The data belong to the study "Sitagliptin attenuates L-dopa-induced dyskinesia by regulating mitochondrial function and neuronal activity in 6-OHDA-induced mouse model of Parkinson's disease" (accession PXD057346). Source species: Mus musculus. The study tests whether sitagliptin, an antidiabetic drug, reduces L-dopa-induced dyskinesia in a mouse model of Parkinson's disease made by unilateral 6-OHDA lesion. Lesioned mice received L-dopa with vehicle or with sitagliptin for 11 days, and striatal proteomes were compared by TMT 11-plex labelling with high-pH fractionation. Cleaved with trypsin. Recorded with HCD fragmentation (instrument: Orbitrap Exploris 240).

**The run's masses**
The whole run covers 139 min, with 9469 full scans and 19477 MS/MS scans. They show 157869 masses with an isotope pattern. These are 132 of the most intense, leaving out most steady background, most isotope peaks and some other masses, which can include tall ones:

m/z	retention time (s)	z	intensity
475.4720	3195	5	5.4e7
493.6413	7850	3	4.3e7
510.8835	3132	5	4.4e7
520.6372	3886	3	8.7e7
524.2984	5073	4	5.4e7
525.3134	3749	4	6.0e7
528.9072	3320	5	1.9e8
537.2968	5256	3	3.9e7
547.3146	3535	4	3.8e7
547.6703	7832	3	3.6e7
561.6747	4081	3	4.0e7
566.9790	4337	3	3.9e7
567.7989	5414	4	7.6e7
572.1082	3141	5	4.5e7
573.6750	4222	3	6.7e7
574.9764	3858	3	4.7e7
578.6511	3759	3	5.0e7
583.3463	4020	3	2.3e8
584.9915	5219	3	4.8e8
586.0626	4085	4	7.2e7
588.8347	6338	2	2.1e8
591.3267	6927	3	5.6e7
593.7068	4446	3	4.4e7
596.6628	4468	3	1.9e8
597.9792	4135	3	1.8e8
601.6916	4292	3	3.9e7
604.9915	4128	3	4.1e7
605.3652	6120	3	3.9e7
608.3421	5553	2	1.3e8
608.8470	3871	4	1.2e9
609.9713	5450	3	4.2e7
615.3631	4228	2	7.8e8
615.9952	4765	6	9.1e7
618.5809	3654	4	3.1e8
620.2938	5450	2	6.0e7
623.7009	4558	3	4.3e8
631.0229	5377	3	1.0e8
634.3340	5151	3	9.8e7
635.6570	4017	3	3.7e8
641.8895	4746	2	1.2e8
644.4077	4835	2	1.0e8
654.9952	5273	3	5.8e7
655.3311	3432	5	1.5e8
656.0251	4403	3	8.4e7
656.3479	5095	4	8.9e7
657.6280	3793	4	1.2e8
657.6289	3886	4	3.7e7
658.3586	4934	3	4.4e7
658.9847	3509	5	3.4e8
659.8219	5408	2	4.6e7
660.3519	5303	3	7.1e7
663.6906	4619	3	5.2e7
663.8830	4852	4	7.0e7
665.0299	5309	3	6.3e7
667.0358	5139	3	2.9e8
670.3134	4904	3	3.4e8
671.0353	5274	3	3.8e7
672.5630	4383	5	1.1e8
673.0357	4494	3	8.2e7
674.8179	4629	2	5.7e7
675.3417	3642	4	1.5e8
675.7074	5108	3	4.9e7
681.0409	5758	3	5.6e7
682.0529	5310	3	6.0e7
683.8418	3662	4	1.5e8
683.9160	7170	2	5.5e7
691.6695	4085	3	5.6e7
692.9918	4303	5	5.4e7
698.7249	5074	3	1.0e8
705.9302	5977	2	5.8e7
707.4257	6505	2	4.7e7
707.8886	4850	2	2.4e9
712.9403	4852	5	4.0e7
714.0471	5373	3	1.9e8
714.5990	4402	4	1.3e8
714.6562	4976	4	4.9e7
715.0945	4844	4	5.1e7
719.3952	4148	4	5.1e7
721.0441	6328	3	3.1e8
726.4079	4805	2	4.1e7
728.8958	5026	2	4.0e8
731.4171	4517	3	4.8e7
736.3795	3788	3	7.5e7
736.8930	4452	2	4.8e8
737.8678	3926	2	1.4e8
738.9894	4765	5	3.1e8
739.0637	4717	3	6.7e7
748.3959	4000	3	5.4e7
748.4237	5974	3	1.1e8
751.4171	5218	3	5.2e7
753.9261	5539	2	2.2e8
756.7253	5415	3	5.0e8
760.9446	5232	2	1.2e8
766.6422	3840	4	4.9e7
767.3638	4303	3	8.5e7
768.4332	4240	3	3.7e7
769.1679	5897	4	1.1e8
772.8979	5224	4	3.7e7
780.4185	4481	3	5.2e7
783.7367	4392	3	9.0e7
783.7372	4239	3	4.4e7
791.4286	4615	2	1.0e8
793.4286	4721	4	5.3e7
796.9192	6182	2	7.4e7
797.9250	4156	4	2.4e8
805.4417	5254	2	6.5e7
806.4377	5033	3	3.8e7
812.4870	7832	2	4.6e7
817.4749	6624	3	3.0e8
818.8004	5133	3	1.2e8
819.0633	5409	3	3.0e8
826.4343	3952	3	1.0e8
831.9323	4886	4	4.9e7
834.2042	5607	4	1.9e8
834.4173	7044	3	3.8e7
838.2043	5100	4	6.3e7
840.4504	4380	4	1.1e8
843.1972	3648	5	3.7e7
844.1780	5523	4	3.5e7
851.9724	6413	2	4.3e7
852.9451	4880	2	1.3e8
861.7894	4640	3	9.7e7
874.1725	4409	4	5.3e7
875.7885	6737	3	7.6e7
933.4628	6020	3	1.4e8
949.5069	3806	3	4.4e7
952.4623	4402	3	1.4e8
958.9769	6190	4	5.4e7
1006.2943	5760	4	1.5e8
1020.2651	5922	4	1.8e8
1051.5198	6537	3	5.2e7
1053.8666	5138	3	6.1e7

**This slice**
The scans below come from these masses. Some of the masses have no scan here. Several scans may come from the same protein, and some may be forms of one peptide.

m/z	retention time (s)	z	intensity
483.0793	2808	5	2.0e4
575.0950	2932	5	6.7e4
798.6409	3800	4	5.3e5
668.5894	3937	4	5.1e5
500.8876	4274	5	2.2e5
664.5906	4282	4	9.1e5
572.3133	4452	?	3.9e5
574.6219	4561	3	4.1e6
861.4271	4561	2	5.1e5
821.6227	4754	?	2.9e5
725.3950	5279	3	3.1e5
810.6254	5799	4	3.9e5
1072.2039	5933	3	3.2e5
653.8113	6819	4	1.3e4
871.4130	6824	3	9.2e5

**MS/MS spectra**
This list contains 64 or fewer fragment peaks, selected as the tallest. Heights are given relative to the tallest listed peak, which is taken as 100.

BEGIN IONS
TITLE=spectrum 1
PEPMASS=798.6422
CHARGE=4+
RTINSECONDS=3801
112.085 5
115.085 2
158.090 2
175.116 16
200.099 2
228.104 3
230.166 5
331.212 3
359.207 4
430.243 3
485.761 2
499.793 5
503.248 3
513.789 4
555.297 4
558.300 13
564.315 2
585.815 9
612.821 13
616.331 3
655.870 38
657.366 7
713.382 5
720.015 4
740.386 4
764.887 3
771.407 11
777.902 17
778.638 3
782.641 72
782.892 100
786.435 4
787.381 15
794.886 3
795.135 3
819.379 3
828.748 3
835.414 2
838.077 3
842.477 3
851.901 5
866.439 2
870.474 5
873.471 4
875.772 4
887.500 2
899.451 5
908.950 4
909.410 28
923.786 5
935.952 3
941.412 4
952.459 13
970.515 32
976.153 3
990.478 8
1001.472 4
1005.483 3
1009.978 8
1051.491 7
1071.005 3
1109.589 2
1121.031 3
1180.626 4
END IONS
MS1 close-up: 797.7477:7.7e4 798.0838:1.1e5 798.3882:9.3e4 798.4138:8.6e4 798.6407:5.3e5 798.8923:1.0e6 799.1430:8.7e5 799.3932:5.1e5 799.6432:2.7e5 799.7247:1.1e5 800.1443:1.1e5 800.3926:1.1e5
Possible identities:
- [+229.1629]-EAQVNVRM[+15.9949]DSFDEDLARPSGLLAQER (prob. 0.99)
From: Thyroid hormone receptor-associated protein 3 (Thrap3, Q569Z6)
Marked peaks:
prec-CH4SO++++ isotope: 782.89
prec-CH4SO++++: 782.64
y12++: 655.87
y9+: 970.52
y14++: 777.90
y1+: 175.12
y17++: 952.46
b3+: 558.30
b5+: 771.41
y18++: 1009.98
b4+: 657.37
cleaved tag: 230.17
imm. R-NH3: 112.09
b6+: 870.47
y13++: 713.38
b7++: 513.79
b1+: 359.21
b14++: 941.41
y16++: 908.95
y8+: 873.47
y11-NH3+: 1180.63
y10-NH3++: 555.30
y7+: 786.44
y5+: 616.33
b12++: 819.38
b2+: 430.24
y4+: 503.25
a1+: 331.21
a6+: 842.48
y15++: 835.41
y1-NH3+: 158.09
y9++: 485.76
y10-NH3+: 1109.59

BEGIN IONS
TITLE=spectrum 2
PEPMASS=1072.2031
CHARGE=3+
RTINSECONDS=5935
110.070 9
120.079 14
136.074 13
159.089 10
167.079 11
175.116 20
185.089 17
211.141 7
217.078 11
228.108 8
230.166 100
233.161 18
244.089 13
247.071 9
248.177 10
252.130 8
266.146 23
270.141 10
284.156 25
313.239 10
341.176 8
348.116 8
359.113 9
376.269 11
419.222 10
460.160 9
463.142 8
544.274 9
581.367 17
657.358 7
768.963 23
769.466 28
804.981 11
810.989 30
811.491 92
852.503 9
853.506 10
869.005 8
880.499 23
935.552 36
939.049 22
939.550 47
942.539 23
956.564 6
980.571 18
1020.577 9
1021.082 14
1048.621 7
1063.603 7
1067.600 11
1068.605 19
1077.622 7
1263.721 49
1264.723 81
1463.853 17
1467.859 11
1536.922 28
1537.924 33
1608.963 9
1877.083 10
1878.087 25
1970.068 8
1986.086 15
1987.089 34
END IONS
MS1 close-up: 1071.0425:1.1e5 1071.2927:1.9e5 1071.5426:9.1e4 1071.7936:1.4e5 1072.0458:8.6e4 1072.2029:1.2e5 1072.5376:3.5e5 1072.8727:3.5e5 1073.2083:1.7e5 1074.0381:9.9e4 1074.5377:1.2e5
Possible identities:
- MDTDQDWPSVYPTAAPFK[+229.1629]PSAVPLPVR (prob. 0.90)
From: Small ribosomal subunit protein mS35 (Mrps35, Q8BJZ4)
Marked peaks:
cleaved tag: 230.17
y16++ isotope: 939.55
y9+: 935.55
y12+ isotope: 1537.92
y12+: 1536.92
y12++ isotope: 769.47
y12++: 768.96
y16++: 939.05
y1+: 175.12
y5+: 581.37
y17++ isotope: 1021.08
imm. F: 120.08
imm. Y: 136.07
imm. W: 159.09
y16+: 1877.08
b2+: 247.07
y17++: 1020.58
b3+: 348.12
b4+: 463.14

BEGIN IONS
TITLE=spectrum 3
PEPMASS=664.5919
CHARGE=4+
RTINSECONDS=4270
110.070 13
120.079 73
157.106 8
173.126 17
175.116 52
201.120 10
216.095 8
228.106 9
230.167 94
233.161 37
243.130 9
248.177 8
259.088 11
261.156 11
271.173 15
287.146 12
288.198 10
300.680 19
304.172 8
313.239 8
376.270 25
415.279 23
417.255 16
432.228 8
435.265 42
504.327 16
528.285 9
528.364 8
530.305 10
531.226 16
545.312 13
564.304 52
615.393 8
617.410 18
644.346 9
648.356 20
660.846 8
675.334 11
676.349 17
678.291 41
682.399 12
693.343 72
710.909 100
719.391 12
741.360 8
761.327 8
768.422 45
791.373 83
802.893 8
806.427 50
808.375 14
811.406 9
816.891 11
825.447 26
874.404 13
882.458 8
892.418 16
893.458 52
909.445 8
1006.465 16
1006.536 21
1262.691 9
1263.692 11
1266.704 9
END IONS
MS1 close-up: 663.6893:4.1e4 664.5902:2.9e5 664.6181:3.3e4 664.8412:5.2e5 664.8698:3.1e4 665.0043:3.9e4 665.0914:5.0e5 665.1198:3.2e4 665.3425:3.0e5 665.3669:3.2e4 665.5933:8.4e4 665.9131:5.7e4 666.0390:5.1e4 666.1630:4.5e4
Possible identities:
- IFRQMDTNNDGK[+229.1629]LSLEEFIR (prob. 0.99)
From: Neuron-specific calcium-binding protein hippocalcin (Hpca, P84075)
Marked peaks:
y10++: 710.91
cleaved tag: 230.17
b6+: 791.37
imm. F: 120.08
y5+: 693.34
y1+: 175.12
y7+: 893.46
y4+: 564.30
y6+: 806.43
y11++: 768.42
y3+: 435.27
a2+: 233.16
y12++: 825.45
int(GK[+229.1629]): 415.28
y8+: 1006.54
a5+: 648.36
int(LS-CO): 173.13
b5+: 676.35
b8+: 1006.47
int(RQMD): 531.23
b7+: 892.42
b3+: 417.26
y2-NH3+: 271.17
b7-H2O+: 874.40
b4+: 545.31
y9++: 682.40
int(EE): 259.09
b2+: 261.16
y5-H2O+: 675.33
b12-NH3++: 816.89
int(LS): 201.12
int(DGK[+229.1629]): 530.31
y2+: 288.20
int(NDGK[+229.1629]): 644.35
int(LE): 243.13
b4-NH3+: 528.29
int(FR): 304.17
int(GK[+229.1629]LS): 615.39
int(GK[+229.1629]L): 528.36
int(TN): 216.10
y1-H2O+: 157.11
int(FRQ): 432.23
y13++: 882.46

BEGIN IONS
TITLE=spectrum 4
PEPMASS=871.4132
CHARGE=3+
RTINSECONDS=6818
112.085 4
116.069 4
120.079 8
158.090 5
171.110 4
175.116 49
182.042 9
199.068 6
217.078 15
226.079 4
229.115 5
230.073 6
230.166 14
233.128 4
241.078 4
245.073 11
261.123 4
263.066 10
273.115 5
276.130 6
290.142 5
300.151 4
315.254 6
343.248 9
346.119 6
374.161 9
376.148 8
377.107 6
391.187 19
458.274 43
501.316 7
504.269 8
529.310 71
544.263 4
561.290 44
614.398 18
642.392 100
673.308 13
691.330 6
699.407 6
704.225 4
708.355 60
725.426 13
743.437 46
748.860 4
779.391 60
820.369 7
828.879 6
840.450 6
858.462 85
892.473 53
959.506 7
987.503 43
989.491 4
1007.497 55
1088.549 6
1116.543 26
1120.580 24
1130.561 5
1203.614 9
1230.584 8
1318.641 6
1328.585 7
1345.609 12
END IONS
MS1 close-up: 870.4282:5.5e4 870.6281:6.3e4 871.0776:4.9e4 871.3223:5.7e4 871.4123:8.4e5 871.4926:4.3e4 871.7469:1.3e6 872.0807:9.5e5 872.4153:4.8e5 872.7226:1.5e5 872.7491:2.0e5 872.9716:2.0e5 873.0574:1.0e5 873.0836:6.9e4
Possible identities:
- [+229.1629]-LDAITDEENDM[+15.9949]LDLAFGLTDR (prob. 0.99)
From: Adrenodoxin, mitochondrial (Fdx1, P46656)
Marked peaks:
b4+: 642.39
b6+: 858.46
b3+: 529.31
y7+: 779.39
y6+: 708.36
y9+: 1007.50
y8+: 892.47
y1+: 175.12
b5+: 743.44
y5+: 561.29
b2+: 458.27
b7+: 987.50
b8+: 1116.54
y10+: 1120.58
y3+: 391.19
a4+: 614.40
int(TD): 217.08
cleaved tag: 230.17
b5-H2O+: 725.43
b10+: 1345.61
int(DE): 245.07
int(DM[+15.9949]): 263.07
y11-CH4SO+: 1203.61
b1+: 343.25
y3-NH3+: 374.16
b9+: 1230.58
y4+: 504.27
imm. F: 120.08
int(DM[+15.9949]L): 376.15
a3+: 501.32
b10-NH3+: 1328.59
a7+: 959.51
a8+: 1088.55
b6-H2O+: 840.45
y12-CH4SO+: 1318.64
y6-NH3+: 691.33
int(TD-H2O): 199.07
int(AFG): 276.13
int(TDE): 346.12
int(ND): 230.07
int(NDM[+15.9949]): 377.11
a1+: 315.25
y1-NH3+: 158.09
y2+: 290.14
y2-NH3+: 273.12
int(LD): 229.12
y5-NH3+: 544.26
int(DAI): 300.15
int(M[+15.9949]L): 261.12
y9-H2O+: 989.49
int(M[+15.9949]L-CO): 233.13
int(GL): 171.11
imm. R-NH3: 112.09

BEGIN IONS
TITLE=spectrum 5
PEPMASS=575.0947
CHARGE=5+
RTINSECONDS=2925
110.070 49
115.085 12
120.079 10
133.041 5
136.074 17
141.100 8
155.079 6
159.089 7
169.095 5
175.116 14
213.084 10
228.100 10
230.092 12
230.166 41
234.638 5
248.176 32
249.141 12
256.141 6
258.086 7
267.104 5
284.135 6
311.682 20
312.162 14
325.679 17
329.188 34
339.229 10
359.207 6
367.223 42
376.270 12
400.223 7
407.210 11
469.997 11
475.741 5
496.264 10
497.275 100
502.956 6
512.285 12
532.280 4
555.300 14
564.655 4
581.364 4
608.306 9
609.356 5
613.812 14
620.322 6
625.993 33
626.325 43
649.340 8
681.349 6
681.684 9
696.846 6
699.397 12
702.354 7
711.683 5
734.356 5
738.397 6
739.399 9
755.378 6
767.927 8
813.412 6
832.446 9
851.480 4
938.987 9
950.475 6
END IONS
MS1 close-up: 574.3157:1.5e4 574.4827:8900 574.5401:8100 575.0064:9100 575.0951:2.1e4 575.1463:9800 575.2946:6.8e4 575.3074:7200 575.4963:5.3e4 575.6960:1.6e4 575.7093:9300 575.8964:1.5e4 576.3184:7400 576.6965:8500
Possible identities:
- [+229.1629]-HPWYLGGK[+229.1629]HEPDPC[+57.0215]LEPAPGR (prob. 0.99)
From: Serine/threonine-protein kinase BRSK1 (Brsk1, Q5RJI5)
Marked peaks:
y5+: 497.28
imm. H: 110.07
b12+++ isotope: 626.33
b1+: 367.22
cleaved tag: 230.17
y3+: 329.19
b12+++: 625.99
imm. Y: 136.07
b3++: 325.68
b10+++: 555.30
y1+: 175.12
y3-NH3+: 312.16
int(PC[+57.0215]-CO): 230.09
b8++: 699.40
y5++: 249.14
b9+++: 512.29
b4++: 407.21
int(PD): 213.08
a1+: 339.23
b10++: 832.45
y6-H2O+: 608.31
y7+: 739.40
b9++: 767.93
int(PA-CO): 141.10
imm. W: 159.09
int(PC[+57.0215]): 258.09
y4+: 400.22
b4+: 813.41
int(PG): 155.08
int(PW): 284.14
int(PW-CO): 256.14
int(HE): 267.10
int(GGK[+229.1629]H): 609.36
imm. C(cam): 133.04
b14+++: 711.68
int(PA): 169.10

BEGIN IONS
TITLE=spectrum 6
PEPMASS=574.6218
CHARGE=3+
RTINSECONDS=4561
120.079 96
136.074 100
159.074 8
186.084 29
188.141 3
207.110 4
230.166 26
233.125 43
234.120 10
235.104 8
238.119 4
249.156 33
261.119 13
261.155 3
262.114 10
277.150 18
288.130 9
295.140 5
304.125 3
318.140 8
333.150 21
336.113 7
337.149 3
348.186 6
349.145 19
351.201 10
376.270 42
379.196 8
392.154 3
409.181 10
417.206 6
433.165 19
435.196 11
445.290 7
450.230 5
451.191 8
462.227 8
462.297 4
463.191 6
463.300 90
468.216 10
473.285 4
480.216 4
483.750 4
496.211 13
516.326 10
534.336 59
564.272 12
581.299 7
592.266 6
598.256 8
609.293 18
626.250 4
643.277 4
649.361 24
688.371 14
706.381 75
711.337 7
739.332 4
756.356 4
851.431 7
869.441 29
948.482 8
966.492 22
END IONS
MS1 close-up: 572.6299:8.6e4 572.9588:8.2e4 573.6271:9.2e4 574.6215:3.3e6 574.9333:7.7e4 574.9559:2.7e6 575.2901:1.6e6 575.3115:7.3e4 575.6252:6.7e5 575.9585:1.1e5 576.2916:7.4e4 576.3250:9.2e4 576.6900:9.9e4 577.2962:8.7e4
Possible identities:
- IYANFFPYGDASK[+229.1629] (prob. 0.99)
From: Neuron-specific calcium-binding protein hippocalcin (Hpca, P84075) (or a close relative)
Marked peaks:
imm. Y: 136.07
imm. F: 120.08
y2+: 463.30
y5+: 706.38
y3+: 534.34
int(PY-CO): 233.13
y1+: 376.27
a2+: 249.16
int(AN): 186.08
y6+: 869.44
cleaved tag: 230.17
y4+: 649.36
y7+: 966.49
int(ANF): 333.15
int(YAN): 349.15
int(PYGD): 433.17
b5+: 609.29
b2+: 277.15
y5-H2O+: 688.37
int(YANF): 496.21
int(PY): 261.12
int(NF): 262.11
int(NF-CO): 234.12
int(NFF): 409.18
y3-H2O+: 516.33
int(YA): 235.10
int(PYG): 318.14
int(AS): 159.07
y7-H2O+: 948.48
b4+: 462.23
y2-H2O+: 445.29
y6-H2O+: 851.43
int(YGD): 336.11
a5+: 581.30
b5-NH3+: 592.27
b3+: 348.19
int(FF): 295.14
b6-NH3+: 739.33
int(YA-CO): 207.11
b6+: 756.36
int(ANFF): 480.22
y7++: 483.75

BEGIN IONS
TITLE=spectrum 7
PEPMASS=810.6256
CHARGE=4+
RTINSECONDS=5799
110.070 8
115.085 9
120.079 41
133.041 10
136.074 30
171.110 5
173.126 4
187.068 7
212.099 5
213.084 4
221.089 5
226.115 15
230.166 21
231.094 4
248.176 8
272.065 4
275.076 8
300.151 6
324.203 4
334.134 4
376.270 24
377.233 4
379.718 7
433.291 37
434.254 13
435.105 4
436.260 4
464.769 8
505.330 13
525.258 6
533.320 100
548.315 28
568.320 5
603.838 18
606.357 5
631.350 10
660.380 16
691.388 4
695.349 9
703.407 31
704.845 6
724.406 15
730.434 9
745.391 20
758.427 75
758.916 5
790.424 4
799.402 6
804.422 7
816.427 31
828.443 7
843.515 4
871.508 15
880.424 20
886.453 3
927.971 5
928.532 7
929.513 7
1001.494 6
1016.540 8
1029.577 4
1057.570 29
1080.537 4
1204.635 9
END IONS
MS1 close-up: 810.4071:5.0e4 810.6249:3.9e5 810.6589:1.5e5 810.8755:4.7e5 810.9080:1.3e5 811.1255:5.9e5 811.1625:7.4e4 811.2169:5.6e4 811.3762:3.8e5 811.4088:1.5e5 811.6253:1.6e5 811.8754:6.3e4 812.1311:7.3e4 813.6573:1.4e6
Possible identities:
- [+229.1629]-FGVPQIGEFYGATEC[+57.0215]NC[+57.0215]SIANM[+15.9949]DGK[+229.1629] (prob. 0.99)
From: Long-chain fatty acid transport protein 1 (Slc27a1, Q60714)
Marked peaks:
b3+: 533.32
b5+: 758.43
imm. F: 120.08
y2+: 433.29
y6-CH4SO+: 816.43
imm. Y: 136.07
b8+: 1057.57
y3+: 548.32
y1+: 376.27
cleaved tag: 230.17
y6+: 880.42
y5-CH4SO+: 745.39
int(PQ): 226.12
b6+: 871.51
b2+: 434.25
a3+: 505.33
y4-CH4SO+: 631.35
imm. C(cam): 133.04
b9+: 1204.64
a5+: 730.43
y4+: 695.35
y8-CH4SO+: 1016.54
int(C[+57.0215]N): 275.08
int(GE): 187.07
b7+: 928.53
y7-CH4SO+: 929.51
int(PQIGE): 525.26
int(IGE): 300.15
int(IG): 171.11
int(YG): 221.09
int(TE): 231.09
int(C[+57.0215]NC[+57.0215]): 435.11
a8+: 1029.58
y8+: 1080.54
a6+: 843.52
b1+: 377.23
int(TE-H2O): 213.08
int(GEF): 334.13

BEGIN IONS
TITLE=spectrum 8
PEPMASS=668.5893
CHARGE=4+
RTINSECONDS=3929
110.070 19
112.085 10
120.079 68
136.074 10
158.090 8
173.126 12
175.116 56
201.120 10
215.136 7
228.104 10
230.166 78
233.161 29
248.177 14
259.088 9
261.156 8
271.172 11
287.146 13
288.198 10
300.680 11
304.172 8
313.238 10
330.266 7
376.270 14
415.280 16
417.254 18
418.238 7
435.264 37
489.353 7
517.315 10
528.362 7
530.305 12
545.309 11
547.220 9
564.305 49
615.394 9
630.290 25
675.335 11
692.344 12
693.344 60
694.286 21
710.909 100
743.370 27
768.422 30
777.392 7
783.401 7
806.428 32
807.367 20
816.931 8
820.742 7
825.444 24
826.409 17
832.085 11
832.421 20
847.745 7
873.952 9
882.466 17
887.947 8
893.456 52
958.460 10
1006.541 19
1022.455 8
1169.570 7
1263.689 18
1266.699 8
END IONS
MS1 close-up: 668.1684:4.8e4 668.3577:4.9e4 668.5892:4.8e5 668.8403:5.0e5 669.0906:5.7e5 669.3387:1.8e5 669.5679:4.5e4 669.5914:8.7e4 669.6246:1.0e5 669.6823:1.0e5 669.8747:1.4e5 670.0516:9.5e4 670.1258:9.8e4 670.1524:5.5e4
Relative to scan 3, the neutral mass is about 15.99 Da heavier. The peaks in common include that scan's y5+, y6+, y7+, y8+, y10++, y11++, y12++ and y13++. Shifted by that mass: scan 3's b5+ to 692.34, b6+ to 807.37, b8+ to 1022.46.
Possible identities:
- IFRQM[+15.9949]DTNNDGK[+229.1629]LSLEEFIR (prob. 0.99)
From: Neuron-specific calcium-binding protein hippocalcin (Hpca, P84075)
Marked peaks:
y10++: 710.91
cleaved tag: 230.17
imm. F: 120.08
y5+: 693.34
y1+: 175.12
y7+: 893.46
y4+: 564.31
y3+: 435.26
y6+: 806.43
y11++: 768.42
a2+: 233.16
b6-CH4SO+: 743.37
y12++: 825.44
b6+: 807.37
y8+: 1006.54
b3+: 417.25
y13++: 882.47
int(GK[+229.1629]): 415.28
int(LS-CO): 173.13
int(DGK[+229.1629]): 530.31
b5+: 692.34
y5-H2O+: 675.34
b4+: 545.31
y2-NH3+: 271.17
b8-CH4SO+: 958.46
a4+: 517.32
int(LS): 201.12
imm. R-NH3: 112.09
y2+: 288.20
int(GK[+229.1629]LS): 615.39
int(EE): 259.09
int(RQM[+15.9949]D): 547.22
y13-NH3++: 873.95
int(FR): 304.17
b2+: 261.16
y1-NH3+: 158.09
y12-NH3++: 816.93
b8+: 1022.46
int(GK[+229.1629]L): 528.36
y3-NH3+: 418.24

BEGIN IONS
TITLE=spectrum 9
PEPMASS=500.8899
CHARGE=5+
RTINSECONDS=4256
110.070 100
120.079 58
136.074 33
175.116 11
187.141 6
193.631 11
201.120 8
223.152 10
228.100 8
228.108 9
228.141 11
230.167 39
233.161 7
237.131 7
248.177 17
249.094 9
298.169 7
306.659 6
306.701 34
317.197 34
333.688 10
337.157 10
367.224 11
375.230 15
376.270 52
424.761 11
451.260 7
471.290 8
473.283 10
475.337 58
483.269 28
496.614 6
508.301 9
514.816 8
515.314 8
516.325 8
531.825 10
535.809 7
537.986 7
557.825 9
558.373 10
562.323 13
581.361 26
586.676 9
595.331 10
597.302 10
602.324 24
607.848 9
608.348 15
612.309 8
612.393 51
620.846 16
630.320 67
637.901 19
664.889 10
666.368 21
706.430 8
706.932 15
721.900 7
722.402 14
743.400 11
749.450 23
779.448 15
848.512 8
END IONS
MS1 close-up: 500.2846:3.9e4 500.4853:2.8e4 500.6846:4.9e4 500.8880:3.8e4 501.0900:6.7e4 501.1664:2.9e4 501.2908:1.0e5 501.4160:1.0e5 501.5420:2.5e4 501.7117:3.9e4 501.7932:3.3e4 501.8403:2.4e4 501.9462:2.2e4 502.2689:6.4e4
Possible identities:
- [+229.1629]-SPSELFAQHIVTIVHHVK[+229.1629] (prob. 0.99)
From: Thyroid hormone receptor-associated protein 3 (Thrap3, Q569Z6)
Marked peaks:
imm. H: 110.07
b4+: 630.32
imm. F: 120.08
y2+: 475.34
y1+: 376.27
y3+: 612.39
cleaved tag: 230.17
b1+: 317.20
y3++: 306.70
b3-H2O+: 483.27
y8++: 581.36
a4+: 602.32
y4+: 749.45
y9++: 637.90
y4++: 375.23
b5+: 743.40
y5++: 424.76
int(AQH): 337.16
y7++: 531.83
a3+: 473.28
y13+++: 586.68
y10++: 706.43
int(VT): 201.12
y10+++: 471.29
b4-H2O+: 612.31
y5+: 848.51
int(VH): 237.13
int(HIVT): 451.26

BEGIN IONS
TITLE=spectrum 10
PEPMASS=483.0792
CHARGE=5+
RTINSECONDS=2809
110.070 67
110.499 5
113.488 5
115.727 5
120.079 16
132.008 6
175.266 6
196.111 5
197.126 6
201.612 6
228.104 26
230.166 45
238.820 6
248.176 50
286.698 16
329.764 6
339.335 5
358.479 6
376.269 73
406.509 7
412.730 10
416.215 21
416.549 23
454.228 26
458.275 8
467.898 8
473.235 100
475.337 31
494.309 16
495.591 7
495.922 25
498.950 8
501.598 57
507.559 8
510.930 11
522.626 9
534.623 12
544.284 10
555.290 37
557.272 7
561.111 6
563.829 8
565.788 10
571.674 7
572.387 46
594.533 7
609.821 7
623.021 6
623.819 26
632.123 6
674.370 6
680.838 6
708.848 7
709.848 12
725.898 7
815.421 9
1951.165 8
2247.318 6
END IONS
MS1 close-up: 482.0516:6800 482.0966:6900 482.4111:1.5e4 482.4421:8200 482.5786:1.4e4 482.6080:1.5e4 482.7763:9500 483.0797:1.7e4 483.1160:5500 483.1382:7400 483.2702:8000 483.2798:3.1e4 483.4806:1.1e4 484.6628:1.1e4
Possible identities:
- [+229.1629]-RTQHELDHNGLVPLPVK[+229.1629] (prob. 0.99)
From: PHD finger protein 12 (Phf12, Q5SPL2)
Marked peaks:
b10+++: 473.24
y1+: 376.27
imm. H: 110.07
y3+: 572.39
cleaved tag: 230.17
b7++: 555.29
y2+: 475.34
b8++: 623.82
b9+++: 454.23
b8+++ isotope: 416.55
b8+++: 416.22
y3++: 286.70
b11+++: 510.93
b12++: 815.42
int(VP): 197.13
b9++: 680.84

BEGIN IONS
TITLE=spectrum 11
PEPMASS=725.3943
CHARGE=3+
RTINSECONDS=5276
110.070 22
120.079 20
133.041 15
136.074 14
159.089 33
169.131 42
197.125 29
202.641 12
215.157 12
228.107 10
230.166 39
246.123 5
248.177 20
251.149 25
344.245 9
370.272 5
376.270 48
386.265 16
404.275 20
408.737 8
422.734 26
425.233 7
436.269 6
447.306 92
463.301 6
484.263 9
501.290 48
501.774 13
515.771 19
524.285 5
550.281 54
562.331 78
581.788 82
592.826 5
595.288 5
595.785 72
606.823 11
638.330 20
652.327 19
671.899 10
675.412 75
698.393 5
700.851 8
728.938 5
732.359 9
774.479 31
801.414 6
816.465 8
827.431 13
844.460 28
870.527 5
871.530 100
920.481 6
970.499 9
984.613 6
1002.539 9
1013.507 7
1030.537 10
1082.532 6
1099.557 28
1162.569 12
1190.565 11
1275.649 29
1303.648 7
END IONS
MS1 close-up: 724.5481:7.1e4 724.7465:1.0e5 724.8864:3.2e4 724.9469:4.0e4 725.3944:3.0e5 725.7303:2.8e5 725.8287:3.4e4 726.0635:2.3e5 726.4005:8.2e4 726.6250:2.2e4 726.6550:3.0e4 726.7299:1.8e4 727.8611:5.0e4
Possible identities:
- [+229.1629]-RN[+0.9840]TLEWC[+57.0215]LPVIDAK[+229.1629] (prob. 0.99)
From: Coatomer subunit delta (Arcn1, Q5XJY5)
Marked peaks:
y6+: 871.53
y2+: 447.31
y3+: 562.33
y4+: 675.41
b7++: 595.79
b2+: 501.29
y1+: 376.27
int(PV-CO): 169.13
cleaved tag: 230.17
imm. W: 159.09
y5+: 774.48
a8+: 1275.65
int(PV): 197.13
b5+: 844.46
b5++: 422.73
b2++: 251.15
b6++: 515.77
b8++: 652.33
b1+: 386.27
imm. C(cam): 133.04
b5-NH3+: 827.43
a7+: 1162.57
b7+: 1190.57
b6+: 1030.54
b2-NH3+: 484.26
a6+: 1002.54
a5+: 816.47
b9++: 700.85
int(PVID): 425.23
b8+: 1303.65
b6-NH3+: 1013.51
y7+: 984.61
y6++: 436.27
b4-NH3+: 698.39

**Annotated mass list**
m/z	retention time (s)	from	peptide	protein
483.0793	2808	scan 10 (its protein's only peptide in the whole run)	[+229.1629]-RTQHELDHNGLVPLPVK[+229.1629]	Phf12 (rests on one peptide)
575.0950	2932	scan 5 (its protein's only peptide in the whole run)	[+229.1629]-HPWYLGGK[+229.1629]HEPDPC[+57.0215]LEPAPGR	Brsk1 (rests on one peptide)
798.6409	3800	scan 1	[+229.1629]-EAQVNVRM[+15.9949]DSFDEDLARPSGLLAQER	Thrap3
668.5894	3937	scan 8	IFRQM[+15.9949]DTNNDGK[+229.1629]LSLEEFIR	Hpca
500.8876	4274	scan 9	[+229.1629]-SPSELFAQHIVTIVHHVK[+229.1629]	Thrap3
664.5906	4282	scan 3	IFRQMDTNNDGK[+229.1629]LSLEEFIR	Hpca
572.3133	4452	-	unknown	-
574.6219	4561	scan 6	IYANFFPYGDASK[+229.1629]	Hpca (or a close relative)
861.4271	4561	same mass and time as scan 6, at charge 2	IYANFFPYGDASK[+229.1629]	Hpca (or a close relative)
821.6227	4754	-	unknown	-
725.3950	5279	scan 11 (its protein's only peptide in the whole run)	[+229.1629]-RN[+0.9840]TLEWC[+57.0215]LPVIDAK[+229.1629]	Arcn1 (rests on one peptide)
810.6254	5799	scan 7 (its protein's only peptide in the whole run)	[+229.1629]-FGVPQIGEFYGATEC[+57.0215]NC[+57.0215]SIANM[+15.9949]DGK[+229.1629]	Slc27a1 (rests on one peptide)
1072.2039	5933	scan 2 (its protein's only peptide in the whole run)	MDTDQDWPSVYPTAAPFK[+229.1629]PSAVPLPVR	Mrps35 (rests on one peptide)
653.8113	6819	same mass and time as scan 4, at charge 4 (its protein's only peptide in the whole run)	[+229.1629]-LDAITDEENDM[+15.9949]LDLAFGLTDR	Fdx1 (rests on one peptide)
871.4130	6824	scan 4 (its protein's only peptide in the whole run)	[+229.1629]-LDAITDEENDM[+15.9949]LDLAFGLTDR	Fdx1 (rests on one peptide)

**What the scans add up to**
- Scans 1 and 9: 2 peptides of Thyroid hormone receptor-associated protein 3 (Thrap3, Q569Z6). These scans cover residues 563-588 and 619-636 of its 951 residues.
- Scans 3, 6 and 8: 2 peptides of Neuron-specific calcium-binding protein hippocalcin (Hpca, P84075). These scans cover residues 51-63 and 152-171 of its 193 residues. 1 of the peptides could also come from a close relative.